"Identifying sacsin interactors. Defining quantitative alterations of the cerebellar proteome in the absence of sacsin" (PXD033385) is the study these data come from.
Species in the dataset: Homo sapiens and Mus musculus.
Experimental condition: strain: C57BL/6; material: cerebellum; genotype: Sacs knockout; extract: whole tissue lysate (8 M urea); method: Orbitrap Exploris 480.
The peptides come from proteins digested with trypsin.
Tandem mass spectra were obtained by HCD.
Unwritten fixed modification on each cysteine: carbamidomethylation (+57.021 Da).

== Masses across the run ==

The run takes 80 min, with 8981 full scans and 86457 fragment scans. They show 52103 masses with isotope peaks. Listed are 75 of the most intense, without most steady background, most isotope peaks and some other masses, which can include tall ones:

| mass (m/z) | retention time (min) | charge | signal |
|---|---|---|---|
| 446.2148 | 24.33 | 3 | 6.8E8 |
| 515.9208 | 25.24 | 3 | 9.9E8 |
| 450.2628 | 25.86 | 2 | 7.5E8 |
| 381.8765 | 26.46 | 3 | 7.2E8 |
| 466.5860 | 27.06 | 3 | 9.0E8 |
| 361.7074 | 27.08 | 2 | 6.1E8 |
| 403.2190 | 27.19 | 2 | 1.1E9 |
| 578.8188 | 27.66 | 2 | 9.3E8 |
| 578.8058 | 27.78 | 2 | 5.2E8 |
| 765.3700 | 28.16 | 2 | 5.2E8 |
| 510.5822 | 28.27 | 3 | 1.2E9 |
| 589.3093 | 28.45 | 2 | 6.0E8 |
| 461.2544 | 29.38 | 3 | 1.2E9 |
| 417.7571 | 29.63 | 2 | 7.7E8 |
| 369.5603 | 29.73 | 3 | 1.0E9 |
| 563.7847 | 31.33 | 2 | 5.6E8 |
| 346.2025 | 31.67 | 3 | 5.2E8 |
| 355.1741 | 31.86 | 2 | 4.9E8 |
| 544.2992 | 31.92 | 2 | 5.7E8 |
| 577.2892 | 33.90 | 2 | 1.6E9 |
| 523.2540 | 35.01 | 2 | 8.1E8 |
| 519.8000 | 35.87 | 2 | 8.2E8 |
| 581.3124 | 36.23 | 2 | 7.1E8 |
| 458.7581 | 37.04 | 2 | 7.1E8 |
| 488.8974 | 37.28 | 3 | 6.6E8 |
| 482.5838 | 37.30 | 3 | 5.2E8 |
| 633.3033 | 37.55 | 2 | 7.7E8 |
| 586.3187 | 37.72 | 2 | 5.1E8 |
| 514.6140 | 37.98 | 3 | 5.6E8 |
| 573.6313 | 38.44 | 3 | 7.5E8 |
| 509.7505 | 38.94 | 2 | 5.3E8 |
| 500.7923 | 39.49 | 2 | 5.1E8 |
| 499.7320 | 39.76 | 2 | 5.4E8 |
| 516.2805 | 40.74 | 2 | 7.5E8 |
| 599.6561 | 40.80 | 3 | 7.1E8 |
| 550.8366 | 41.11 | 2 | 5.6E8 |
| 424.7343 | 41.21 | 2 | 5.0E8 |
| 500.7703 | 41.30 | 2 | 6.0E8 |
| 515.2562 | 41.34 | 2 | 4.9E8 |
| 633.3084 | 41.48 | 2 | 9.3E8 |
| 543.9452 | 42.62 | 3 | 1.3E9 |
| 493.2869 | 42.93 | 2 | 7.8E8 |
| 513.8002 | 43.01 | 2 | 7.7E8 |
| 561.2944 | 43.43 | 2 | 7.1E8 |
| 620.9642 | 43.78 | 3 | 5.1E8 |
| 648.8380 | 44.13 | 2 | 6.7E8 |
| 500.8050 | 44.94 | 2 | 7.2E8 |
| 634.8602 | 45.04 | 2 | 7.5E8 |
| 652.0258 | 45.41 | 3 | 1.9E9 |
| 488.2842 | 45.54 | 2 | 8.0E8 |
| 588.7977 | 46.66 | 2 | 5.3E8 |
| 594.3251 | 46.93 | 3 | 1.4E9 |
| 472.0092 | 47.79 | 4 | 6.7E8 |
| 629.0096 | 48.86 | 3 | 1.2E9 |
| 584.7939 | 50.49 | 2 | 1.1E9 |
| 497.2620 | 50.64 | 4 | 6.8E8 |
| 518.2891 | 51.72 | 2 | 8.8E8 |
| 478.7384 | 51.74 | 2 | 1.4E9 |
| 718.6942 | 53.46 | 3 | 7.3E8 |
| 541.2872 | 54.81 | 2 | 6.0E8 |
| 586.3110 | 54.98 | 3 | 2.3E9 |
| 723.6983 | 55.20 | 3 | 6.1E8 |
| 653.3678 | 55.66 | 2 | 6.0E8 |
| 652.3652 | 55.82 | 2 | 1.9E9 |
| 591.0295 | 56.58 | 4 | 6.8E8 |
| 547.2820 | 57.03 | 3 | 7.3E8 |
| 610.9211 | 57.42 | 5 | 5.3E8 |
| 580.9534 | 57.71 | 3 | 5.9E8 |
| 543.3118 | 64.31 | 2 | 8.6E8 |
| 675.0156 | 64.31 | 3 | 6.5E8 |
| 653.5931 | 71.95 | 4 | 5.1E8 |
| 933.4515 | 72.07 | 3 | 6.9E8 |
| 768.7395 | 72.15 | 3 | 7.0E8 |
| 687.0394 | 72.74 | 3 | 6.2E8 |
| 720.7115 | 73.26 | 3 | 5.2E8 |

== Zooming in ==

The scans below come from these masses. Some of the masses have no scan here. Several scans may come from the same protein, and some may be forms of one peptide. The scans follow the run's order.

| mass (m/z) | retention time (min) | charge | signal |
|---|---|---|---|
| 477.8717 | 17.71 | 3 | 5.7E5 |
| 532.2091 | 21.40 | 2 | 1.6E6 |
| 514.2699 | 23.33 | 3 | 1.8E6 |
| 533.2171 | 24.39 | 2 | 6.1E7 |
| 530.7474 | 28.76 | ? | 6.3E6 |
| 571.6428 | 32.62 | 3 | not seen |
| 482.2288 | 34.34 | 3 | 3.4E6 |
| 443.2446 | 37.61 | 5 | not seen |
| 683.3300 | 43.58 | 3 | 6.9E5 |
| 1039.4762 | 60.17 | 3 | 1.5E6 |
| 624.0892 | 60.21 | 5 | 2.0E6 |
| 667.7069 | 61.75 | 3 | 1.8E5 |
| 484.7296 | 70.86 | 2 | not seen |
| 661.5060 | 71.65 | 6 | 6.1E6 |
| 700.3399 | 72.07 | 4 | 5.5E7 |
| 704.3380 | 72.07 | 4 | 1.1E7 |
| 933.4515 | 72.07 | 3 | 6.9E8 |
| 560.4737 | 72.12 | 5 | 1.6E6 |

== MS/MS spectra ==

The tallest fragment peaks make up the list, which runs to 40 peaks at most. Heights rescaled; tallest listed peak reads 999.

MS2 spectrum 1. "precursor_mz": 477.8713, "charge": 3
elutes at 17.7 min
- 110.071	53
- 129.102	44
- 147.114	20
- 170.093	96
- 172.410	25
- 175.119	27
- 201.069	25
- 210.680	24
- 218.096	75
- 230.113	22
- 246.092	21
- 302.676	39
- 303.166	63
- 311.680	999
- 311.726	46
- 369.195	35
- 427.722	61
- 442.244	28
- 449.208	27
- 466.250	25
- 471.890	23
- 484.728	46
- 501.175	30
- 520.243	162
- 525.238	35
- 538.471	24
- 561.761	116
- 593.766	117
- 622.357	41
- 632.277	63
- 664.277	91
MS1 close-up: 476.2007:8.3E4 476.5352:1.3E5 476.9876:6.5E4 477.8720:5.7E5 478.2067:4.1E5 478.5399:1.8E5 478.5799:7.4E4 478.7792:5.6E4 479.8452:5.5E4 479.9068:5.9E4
Assigned peaks:
175.12 → y1
369.20 → y3
622.36 → y5
311.68 → y5++
449.21 → y7++
484.73 → y8++
520.24 → y9++
593.77 → y10++
246.09 → b2
303.17 → y5-NH3++
561.76 → y10-CH4SO++
218.10 → a2
110.07 → immonium H
Sequence: NMM[Oxidation]AACDPRHGR
Match confidence: 99%
Source protein: Tubulin beta-4B chain (Tubb4b, P68372) (or a close relative)

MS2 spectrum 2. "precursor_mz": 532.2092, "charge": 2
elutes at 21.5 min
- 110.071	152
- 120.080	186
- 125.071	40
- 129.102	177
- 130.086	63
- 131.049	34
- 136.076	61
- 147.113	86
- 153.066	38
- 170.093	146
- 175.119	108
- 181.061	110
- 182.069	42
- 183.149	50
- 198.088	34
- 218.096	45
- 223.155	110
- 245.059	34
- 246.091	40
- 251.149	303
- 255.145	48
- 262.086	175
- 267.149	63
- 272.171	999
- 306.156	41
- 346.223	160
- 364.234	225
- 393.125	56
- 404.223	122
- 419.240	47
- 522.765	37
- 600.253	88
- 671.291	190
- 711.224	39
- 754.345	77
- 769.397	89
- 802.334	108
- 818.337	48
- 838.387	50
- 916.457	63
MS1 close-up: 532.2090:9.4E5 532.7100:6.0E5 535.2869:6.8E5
Assigned peaks:
175.12 → y1
272.17 → y2
600.25 → y5
671.29 → y6
802.33 → y7
262.09 → b2
393.13 → b3
255.15 → y2-NH3
198.09 → b2-CH4SO
245.06 → b2-NH3
Sequence: NM[Oxidation]MAACD[Dehydrated]PR
Match confidence: 85%
Source protein: Tubulin beta-4B chain (Tubb4b, P68372) (or a close relative)

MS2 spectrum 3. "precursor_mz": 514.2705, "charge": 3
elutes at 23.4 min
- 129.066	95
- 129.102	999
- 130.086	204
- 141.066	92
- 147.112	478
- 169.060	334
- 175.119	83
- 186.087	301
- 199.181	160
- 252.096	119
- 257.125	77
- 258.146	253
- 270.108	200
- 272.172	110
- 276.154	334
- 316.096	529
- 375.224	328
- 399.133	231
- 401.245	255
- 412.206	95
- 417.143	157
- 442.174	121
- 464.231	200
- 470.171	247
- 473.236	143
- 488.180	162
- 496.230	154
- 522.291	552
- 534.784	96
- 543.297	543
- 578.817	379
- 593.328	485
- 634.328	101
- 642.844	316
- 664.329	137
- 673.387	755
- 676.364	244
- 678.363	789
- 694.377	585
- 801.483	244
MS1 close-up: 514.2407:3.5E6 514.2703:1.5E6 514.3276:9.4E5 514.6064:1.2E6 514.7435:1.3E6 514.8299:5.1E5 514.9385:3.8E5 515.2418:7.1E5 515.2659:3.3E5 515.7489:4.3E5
Assigned peaks:
175.12 → y1
543.30 → y9++
578.82 → y10++
642.84 → y11++
678.36 → y12++
186.09 → b2
257.13 → b3
534.78 → y9-NH3++
634.33 → y11-NH3++
169.06 → b2-NH3
Sequence: GQAQAPPRVICTSR
Match confidence: 85%
Source protein: Myelin-associated glycoprotein (Mag, P20917)

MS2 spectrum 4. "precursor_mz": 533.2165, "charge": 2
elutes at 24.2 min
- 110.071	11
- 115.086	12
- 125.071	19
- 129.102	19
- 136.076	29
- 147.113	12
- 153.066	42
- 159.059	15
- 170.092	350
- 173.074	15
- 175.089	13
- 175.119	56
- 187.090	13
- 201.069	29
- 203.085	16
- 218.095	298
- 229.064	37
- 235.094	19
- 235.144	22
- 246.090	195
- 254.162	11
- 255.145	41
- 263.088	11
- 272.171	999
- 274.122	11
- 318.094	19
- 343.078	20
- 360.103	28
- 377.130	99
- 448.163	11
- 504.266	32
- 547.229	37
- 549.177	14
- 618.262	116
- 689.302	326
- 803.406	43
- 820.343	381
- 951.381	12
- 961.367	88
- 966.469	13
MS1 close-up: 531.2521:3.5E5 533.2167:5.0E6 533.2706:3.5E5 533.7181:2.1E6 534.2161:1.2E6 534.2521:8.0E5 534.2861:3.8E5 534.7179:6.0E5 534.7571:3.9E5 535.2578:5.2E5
Assigned peaks:
175.12 → y1
272.17 → y2
547.23 → y4
618.26 → y5
689.30 → y6
820.34 → y7
951.38 → y8
246.09 → b2
377.13 → b3
448.16 → b4
254.16 → y2-H2O
255.15 → y2-NH3
229.06 → b2-NH3
360.10 → b3-NH3
218.10 → a2
175.09 → internal MA-CO
203.09 → internal MA
235.09 → internal MM-CO
263.09 → internal MM
274.12 → internal MAA
Sequence: NMMAACDPR
Match confidence: 99%
Source protein: Tubulin beta-4B chain (Tubb4b, P68372) (or a close relative)

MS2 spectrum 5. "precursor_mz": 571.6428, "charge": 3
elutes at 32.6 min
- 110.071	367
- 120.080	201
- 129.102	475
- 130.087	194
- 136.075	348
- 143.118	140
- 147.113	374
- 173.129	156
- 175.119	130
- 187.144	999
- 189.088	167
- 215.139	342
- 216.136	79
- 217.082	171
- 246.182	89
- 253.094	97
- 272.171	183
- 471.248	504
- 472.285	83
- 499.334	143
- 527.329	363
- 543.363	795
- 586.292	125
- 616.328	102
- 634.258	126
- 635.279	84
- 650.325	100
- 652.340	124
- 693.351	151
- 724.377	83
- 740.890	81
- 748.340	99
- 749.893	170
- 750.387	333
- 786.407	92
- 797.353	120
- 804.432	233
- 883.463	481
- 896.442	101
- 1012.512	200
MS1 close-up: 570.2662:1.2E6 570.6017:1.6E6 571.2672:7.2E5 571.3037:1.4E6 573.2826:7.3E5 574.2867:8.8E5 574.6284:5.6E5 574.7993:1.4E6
Assigned peaks:
175.12 → y1
272.17 → y2
586.29 → y5
786.41 → y7
883.46 → y8
1012.51 → y9
693.35 → y13++
749.89 → y14++
215.14 → b2
740.89 → y14-H2O++
187.14 → a2
Sequence: TILGTSKEPSLGEQPR
Match confidence: 99%
Source protein: Microtubule cross-linking factor 1 (Mtcl1, Q3UHU5)

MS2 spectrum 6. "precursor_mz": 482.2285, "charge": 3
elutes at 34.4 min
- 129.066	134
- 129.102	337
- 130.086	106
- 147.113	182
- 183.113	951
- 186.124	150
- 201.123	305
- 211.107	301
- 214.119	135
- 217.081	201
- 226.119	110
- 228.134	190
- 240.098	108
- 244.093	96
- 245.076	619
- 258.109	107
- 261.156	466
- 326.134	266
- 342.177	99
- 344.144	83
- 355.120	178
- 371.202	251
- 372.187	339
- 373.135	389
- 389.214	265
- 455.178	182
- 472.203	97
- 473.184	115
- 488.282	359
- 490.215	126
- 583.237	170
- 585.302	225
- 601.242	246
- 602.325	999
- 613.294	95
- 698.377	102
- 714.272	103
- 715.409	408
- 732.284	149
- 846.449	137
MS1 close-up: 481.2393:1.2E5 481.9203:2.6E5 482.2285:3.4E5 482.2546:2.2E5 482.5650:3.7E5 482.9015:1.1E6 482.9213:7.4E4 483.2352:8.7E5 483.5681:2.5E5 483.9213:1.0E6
Assigned peaks: none made
Sequence: unknown

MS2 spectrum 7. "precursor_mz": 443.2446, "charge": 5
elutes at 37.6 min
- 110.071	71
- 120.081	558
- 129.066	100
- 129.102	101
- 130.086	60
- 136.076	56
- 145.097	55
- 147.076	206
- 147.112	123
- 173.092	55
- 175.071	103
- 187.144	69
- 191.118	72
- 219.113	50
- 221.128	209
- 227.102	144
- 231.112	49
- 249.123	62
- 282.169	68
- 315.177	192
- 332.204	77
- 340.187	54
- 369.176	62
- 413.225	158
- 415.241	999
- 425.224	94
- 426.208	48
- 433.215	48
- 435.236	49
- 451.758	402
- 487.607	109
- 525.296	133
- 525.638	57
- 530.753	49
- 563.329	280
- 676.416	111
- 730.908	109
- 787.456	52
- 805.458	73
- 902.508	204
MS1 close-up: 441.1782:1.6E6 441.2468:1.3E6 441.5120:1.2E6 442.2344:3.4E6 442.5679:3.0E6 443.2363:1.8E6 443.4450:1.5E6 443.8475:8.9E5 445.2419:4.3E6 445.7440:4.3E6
Assigned peaks:
147.11 → y1
730.91 → y14++
487.61 → y14+++
787.46 → y15++
525.30 → y15+++
173.09 → b2
129.10 → y1-H2O
130.09 → y1-NH3
902.51 → y17-H2O++
145.10 → a2
110.07 → immonium H
120.08 → immonium F
Sequence: ATFAFTLGSAHTPGRPPRVTK
Match confidence: 60%
Source protein: Myotubularin-related protein 5 (Sbf1, Q6ZPE2), if the peptide is right

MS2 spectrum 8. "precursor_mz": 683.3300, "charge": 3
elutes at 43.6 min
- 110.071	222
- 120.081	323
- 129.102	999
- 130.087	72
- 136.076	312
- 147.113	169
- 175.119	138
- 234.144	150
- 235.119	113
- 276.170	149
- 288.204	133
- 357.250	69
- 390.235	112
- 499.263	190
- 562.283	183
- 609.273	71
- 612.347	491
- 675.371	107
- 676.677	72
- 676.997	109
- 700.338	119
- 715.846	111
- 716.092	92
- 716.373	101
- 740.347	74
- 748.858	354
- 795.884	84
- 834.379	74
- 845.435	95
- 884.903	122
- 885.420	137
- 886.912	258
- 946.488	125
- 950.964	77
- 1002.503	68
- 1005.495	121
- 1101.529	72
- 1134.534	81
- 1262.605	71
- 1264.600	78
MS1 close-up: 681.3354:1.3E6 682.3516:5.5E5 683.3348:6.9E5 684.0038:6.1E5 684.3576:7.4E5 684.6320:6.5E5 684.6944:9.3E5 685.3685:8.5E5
Assigned peaks:
147.11 → y1
234.14 → y2
390.24 → y4
562.28 → y6
675.37 → y7
1005.50 → y10
1134.53 → y11
1262.61 → y12
700.34 → y13++
748.86 → y14++
886.91 → y16++
950.96 → y17++
276.17 → b2
129.10 → y1-H2O
130.09 → y1-NH3
740.35 → y14-NH3++
235.12 → internal PH
110.07 → immonium H
120.08 → immonium F
Sequence: FKFEPHQESGWLGDGVSK
Match confidence: 99%
Source protein: Microtubule cross-linking factor 1 (Mtcl1, Q3UHU5)

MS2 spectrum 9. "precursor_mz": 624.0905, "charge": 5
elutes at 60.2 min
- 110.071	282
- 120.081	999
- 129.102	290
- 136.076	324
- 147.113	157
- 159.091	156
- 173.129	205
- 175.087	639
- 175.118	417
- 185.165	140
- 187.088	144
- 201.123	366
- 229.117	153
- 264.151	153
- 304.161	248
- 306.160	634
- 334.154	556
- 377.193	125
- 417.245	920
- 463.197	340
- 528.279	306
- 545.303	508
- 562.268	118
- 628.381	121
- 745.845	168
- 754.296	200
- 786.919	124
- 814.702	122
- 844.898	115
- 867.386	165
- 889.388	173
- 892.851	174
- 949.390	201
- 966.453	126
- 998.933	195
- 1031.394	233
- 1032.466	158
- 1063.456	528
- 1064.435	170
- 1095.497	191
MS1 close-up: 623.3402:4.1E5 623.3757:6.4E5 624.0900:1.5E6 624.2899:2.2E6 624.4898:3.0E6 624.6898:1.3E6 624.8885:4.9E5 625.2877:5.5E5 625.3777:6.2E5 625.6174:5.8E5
Assigned peaks:
175.12 → y1
304.16 → y2
417.25 → y3
545.30 → y4
745.85 → y13++
844.90 → y15++
814.70 → y22+++
334.15 → b2
463.20 → b3
562.27 → b4
528.28 → y4-NH3
264.15 → y4-H2O++
306.16 → a2
173.13 → internal IS-CO
201.12 → internal IS
229.12 → internal EV
110.07 → immonium H
120.08 → immonium F
136.08 → immonium Y
159.09 → immonium W
Sequence: FWEVISDEHGIDPTGTYHGDSDLQLER
Match confidence: 90%
Source protein: Tubulin beta-4B chain (Tubb4b, P68372) (or a close relative)

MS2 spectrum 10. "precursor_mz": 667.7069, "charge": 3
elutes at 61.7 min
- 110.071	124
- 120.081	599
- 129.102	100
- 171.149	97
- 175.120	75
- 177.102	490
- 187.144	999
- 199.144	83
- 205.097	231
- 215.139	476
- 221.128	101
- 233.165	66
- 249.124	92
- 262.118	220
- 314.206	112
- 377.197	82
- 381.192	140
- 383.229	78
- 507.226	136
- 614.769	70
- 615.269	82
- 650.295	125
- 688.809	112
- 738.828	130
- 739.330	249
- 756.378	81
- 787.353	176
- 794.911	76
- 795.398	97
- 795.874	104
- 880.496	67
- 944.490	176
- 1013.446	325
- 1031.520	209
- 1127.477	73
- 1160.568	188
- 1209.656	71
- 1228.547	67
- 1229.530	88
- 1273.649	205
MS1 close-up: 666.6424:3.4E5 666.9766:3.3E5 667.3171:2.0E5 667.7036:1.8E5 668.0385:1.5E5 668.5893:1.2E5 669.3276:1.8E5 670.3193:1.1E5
Assigned peaks:
944.49 → y7
1031.52 → y8
1160.57 → y9
1273.65 → y10
794.91 → y13++
215.14 → b2
314.21 → b3
129.10 → y1-H2O
880.50 → y7-CH4SO
1209.66 → y10-CH4SO
187.14 → a2
507.23 → internal PYVM[Oxidation]
Sequence: TIVVTTILESPYVM[Oxidation]YKK
Match confidence: 90%
Source protein: Glutamate receptor 3 (Gria3, Q9Z2W9)
Likely also present: GFGFITFTNPEHASDAMR [z=3] - y1 175.12, b2 205.10, b3 262.12, y3 377.20, y6 650.30, y7 787.35, y9 1013.45

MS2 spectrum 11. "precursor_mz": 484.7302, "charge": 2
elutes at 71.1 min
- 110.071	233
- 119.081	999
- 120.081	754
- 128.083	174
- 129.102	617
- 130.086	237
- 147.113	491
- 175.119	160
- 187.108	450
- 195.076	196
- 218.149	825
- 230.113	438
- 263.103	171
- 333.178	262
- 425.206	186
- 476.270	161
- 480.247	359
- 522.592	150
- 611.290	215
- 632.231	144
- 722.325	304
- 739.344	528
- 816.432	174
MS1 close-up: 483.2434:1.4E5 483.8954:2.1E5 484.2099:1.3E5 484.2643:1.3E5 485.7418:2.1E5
Assigned peaks:
147.11 → y1
218.15 → y2
333.18 → y3
480.25 → y4
611.29 → y5
739.34 → y6
230.11 → b2
129.10 → y1-H2O
130.09 → y1-NH3
722.33 → y6-NH3
425.21 → y7-H2O++
263.10 → internal FD
120.08 → immonium F
Sequence: TQQMFDAK
Match confidence: 99%
Source protein: Tubulin beta-4B chain (Tubb4b, P68372) (or a close relative)

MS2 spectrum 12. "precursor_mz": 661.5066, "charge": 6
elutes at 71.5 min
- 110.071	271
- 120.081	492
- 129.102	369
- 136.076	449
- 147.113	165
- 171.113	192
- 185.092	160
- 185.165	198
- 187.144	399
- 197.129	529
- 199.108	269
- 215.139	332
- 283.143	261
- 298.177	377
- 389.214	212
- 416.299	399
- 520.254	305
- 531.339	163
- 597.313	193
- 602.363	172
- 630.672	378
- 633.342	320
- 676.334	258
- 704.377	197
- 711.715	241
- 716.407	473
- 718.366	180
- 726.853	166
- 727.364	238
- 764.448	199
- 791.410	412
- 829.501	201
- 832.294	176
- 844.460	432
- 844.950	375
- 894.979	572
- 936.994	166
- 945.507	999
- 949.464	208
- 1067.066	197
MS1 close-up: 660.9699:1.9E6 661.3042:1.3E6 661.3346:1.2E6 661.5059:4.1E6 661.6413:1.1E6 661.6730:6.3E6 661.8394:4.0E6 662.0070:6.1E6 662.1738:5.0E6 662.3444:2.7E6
Assigned peaks:
147.11 → y1
416.30 → y3
602.36 → y5
716.41 → y6
829.50 → y7
764.45 → y13++
844.46 → y14++
894.98 → y15++
945.51 → y16++
630.67 → y16+++
1067.07 → y19++
711.72 → y19+++
215.14 → b2
129.10 → y1-H2O
936.99 → y16-NH3++
197.13 → b2-H2O
298.18 → b3-H2O
704.38 → b13-H2O++
187.14 → a2
171.11 → internal TP-CO
199.11 → internal TP
283.14 → internal PGQ
110.07 → immonium H
120.08 → immonium F
136.08 → immonium Y
Sequence: LTTPTYGDLNHLVSATM[Oxidation]SGVTTCLRFPGQLNADLRK
Match confidence: 90%
Source protein: Tubulin beta-4B chain (Tubb4b, P68372) (or a close relative)

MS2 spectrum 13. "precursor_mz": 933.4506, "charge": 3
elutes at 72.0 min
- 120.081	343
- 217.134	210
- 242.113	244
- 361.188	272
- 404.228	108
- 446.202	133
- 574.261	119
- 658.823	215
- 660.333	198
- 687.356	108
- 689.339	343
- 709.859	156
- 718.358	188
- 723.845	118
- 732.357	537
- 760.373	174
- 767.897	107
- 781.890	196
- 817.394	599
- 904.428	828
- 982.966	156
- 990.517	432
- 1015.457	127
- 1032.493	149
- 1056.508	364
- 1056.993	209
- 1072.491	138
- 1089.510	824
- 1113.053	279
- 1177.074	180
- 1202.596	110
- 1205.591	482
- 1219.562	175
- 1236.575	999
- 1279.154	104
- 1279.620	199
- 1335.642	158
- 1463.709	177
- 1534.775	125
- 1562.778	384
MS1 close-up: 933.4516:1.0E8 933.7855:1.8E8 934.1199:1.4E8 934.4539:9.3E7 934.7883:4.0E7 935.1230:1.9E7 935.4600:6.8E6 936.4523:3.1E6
Assigned peaks:
404.23 → y3
689.34 → y6
760.37 → y7
817.39 → y8
904.43 → y9
1032.49 → y10
1089.51 → y11
1236.58 → y12
1335.64 → y13
982.97 → y18++
1056.51 → y19++
1113.05 → y20++
1177.07 → y21++
1205.59 → y22++
242.11 → b3
446.20 → b5
574.26 → b6
990.52 → b9
1202.60 → b11
658.82 → b12++
1463.71 → b13
732.36 → b13++
1562.78 → b14
781.89 → b14++
1015.46 → y10-NH3
1072.49 → y11-NH3
1219.56 → y12-NH3
723.85 → b13-NH3++
1534.78 → a14
361.19 → internal NFV
120.08 → immonium F
Sequence: SGPFGQIFRPDNFVFGQSGAGNNWAK
Match confidence: 99%
Source protein: Tubulin beta-4B chain (Tubb4b, P68372) (or a close relative)

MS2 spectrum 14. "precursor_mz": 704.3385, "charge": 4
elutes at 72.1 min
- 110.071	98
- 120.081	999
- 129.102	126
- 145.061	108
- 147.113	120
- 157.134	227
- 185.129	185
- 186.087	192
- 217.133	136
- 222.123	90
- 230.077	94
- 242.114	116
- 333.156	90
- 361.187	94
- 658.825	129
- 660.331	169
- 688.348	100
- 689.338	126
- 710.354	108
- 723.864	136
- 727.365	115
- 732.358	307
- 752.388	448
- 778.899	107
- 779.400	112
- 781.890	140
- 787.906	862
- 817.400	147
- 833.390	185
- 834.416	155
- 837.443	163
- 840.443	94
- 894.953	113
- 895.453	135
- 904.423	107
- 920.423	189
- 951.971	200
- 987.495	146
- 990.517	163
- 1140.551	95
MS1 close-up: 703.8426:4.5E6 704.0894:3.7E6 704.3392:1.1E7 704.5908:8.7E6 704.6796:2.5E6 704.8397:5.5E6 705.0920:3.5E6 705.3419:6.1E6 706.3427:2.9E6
Assigned peaks: none made
Sequence: no peptide assigned

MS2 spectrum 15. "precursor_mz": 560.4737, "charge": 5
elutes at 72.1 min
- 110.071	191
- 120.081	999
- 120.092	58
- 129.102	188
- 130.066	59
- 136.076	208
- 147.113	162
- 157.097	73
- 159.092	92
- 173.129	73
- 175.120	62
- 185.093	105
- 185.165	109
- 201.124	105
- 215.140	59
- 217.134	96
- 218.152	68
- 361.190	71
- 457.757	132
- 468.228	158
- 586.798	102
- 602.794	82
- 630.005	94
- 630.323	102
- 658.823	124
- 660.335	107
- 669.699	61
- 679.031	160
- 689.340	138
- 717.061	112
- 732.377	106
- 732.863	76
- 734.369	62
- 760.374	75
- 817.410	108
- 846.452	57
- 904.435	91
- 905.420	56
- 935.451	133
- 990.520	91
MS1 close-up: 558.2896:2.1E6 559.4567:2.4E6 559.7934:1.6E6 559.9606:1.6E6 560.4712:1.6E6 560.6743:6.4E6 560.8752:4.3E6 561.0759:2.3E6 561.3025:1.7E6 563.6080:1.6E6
The same neutral mass as scan 13, in a different charge state and at about the same time. Shared peaks include scan 13's b9, b12++, y6, y7, y8 and y9.
Assigned peaks:
147.11 → y1
218.15 → y2
689.34 → y6
760.37 → y7
817.41 → y8
904.44 → y9
990.52 → b9
658.82 → b12++
129.10 → y1-H2O
201.12 → y2-NH3
732.86 → y14-H2O++
361.19 → internal NFV
120.08 → immonium F
159.09 → immonium W
Sequence: SGPFGQIFRPDNFVFGQSGAGNNWAK
Match confidence: 90%
Source protein: Tubulin beta-4B chain (Tubb4b, P68372) (or a close relative)

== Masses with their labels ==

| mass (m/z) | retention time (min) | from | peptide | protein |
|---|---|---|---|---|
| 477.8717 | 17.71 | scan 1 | NMM[Oxidation]AACDPRHGR | Tubb4b (or a close relative) |
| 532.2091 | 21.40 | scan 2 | NM[Oxidation]MAACD[Dehydrated]PR | Tubb4b (or a close relative) |
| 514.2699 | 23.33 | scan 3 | GQAQAPPRVICTSR | Mag |
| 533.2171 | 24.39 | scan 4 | NMMAACDPR | Tubb4b (or a close relative) |
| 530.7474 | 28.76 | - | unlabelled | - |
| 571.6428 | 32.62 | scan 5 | TILGTSKEPSLGEQPR | Mtcl1 |
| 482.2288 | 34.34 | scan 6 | unlabelled | - |
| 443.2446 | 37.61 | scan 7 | ATFAFTLGSAHTPGRPPRVTK (uncertain) | Sbf1, if the peptide is right |
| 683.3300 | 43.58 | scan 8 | FKFEPHQESGWLGDGVSK | Mtcl1 |
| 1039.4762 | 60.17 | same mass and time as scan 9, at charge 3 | FWEVISDEHGIDPTGTYHGDSDLQLER | Tubb4b (or a close relative) |
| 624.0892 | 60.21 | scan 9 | FWEVISDEHGIDPTGTYHGDSDLQLER | Tubb4b (or a close relative) |
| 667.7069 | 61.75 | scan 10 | TIVVTTILESPYVM[Oxidation]YKK | Gria3 |
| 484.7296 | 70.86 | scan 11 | TQQMFDAK | Tubb4b (or a close relative) |
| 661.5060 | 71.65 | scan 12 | LTTPTYGDLNHLVSATM[Oxidation]SGVTTCLRFPGQLNADLRK | Tubb4b (or a close relative) |
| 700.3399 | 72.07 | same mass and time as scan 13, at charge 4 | SGPFGQIFRPDNFVFGQSGAGNNWAK | Tubb4b (or a close relative) |
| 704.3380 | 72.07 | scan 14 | unlabelled | - |
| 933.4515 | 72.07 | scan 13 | SGPFGQIFRPDNFVFGQSGAGNNWAK | Tubb4b (or a close relative) |
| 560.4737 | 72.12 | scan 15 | SGPFGQIFRPDNFVFGQSGAGNNWAK | Tubb4b (or a close relative) |

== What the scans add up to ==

- Scans 1, 2, 4, 9, 11, 12, 13 and 15: 6 peptides of Tubulin beta-4B chain (Tubb4b, P68372). These scans cover residues 20-46, 78-103, 217-252 and 290-309 of its 445 residues. Each could also come from a close relative.
- Scans 5 and 8: 2 peptides of Microtubule cross-linking factor 1 (Mtcl1, Q3UHU5). These scans cover residues 303-318 and 661-678 of its 1945 residues.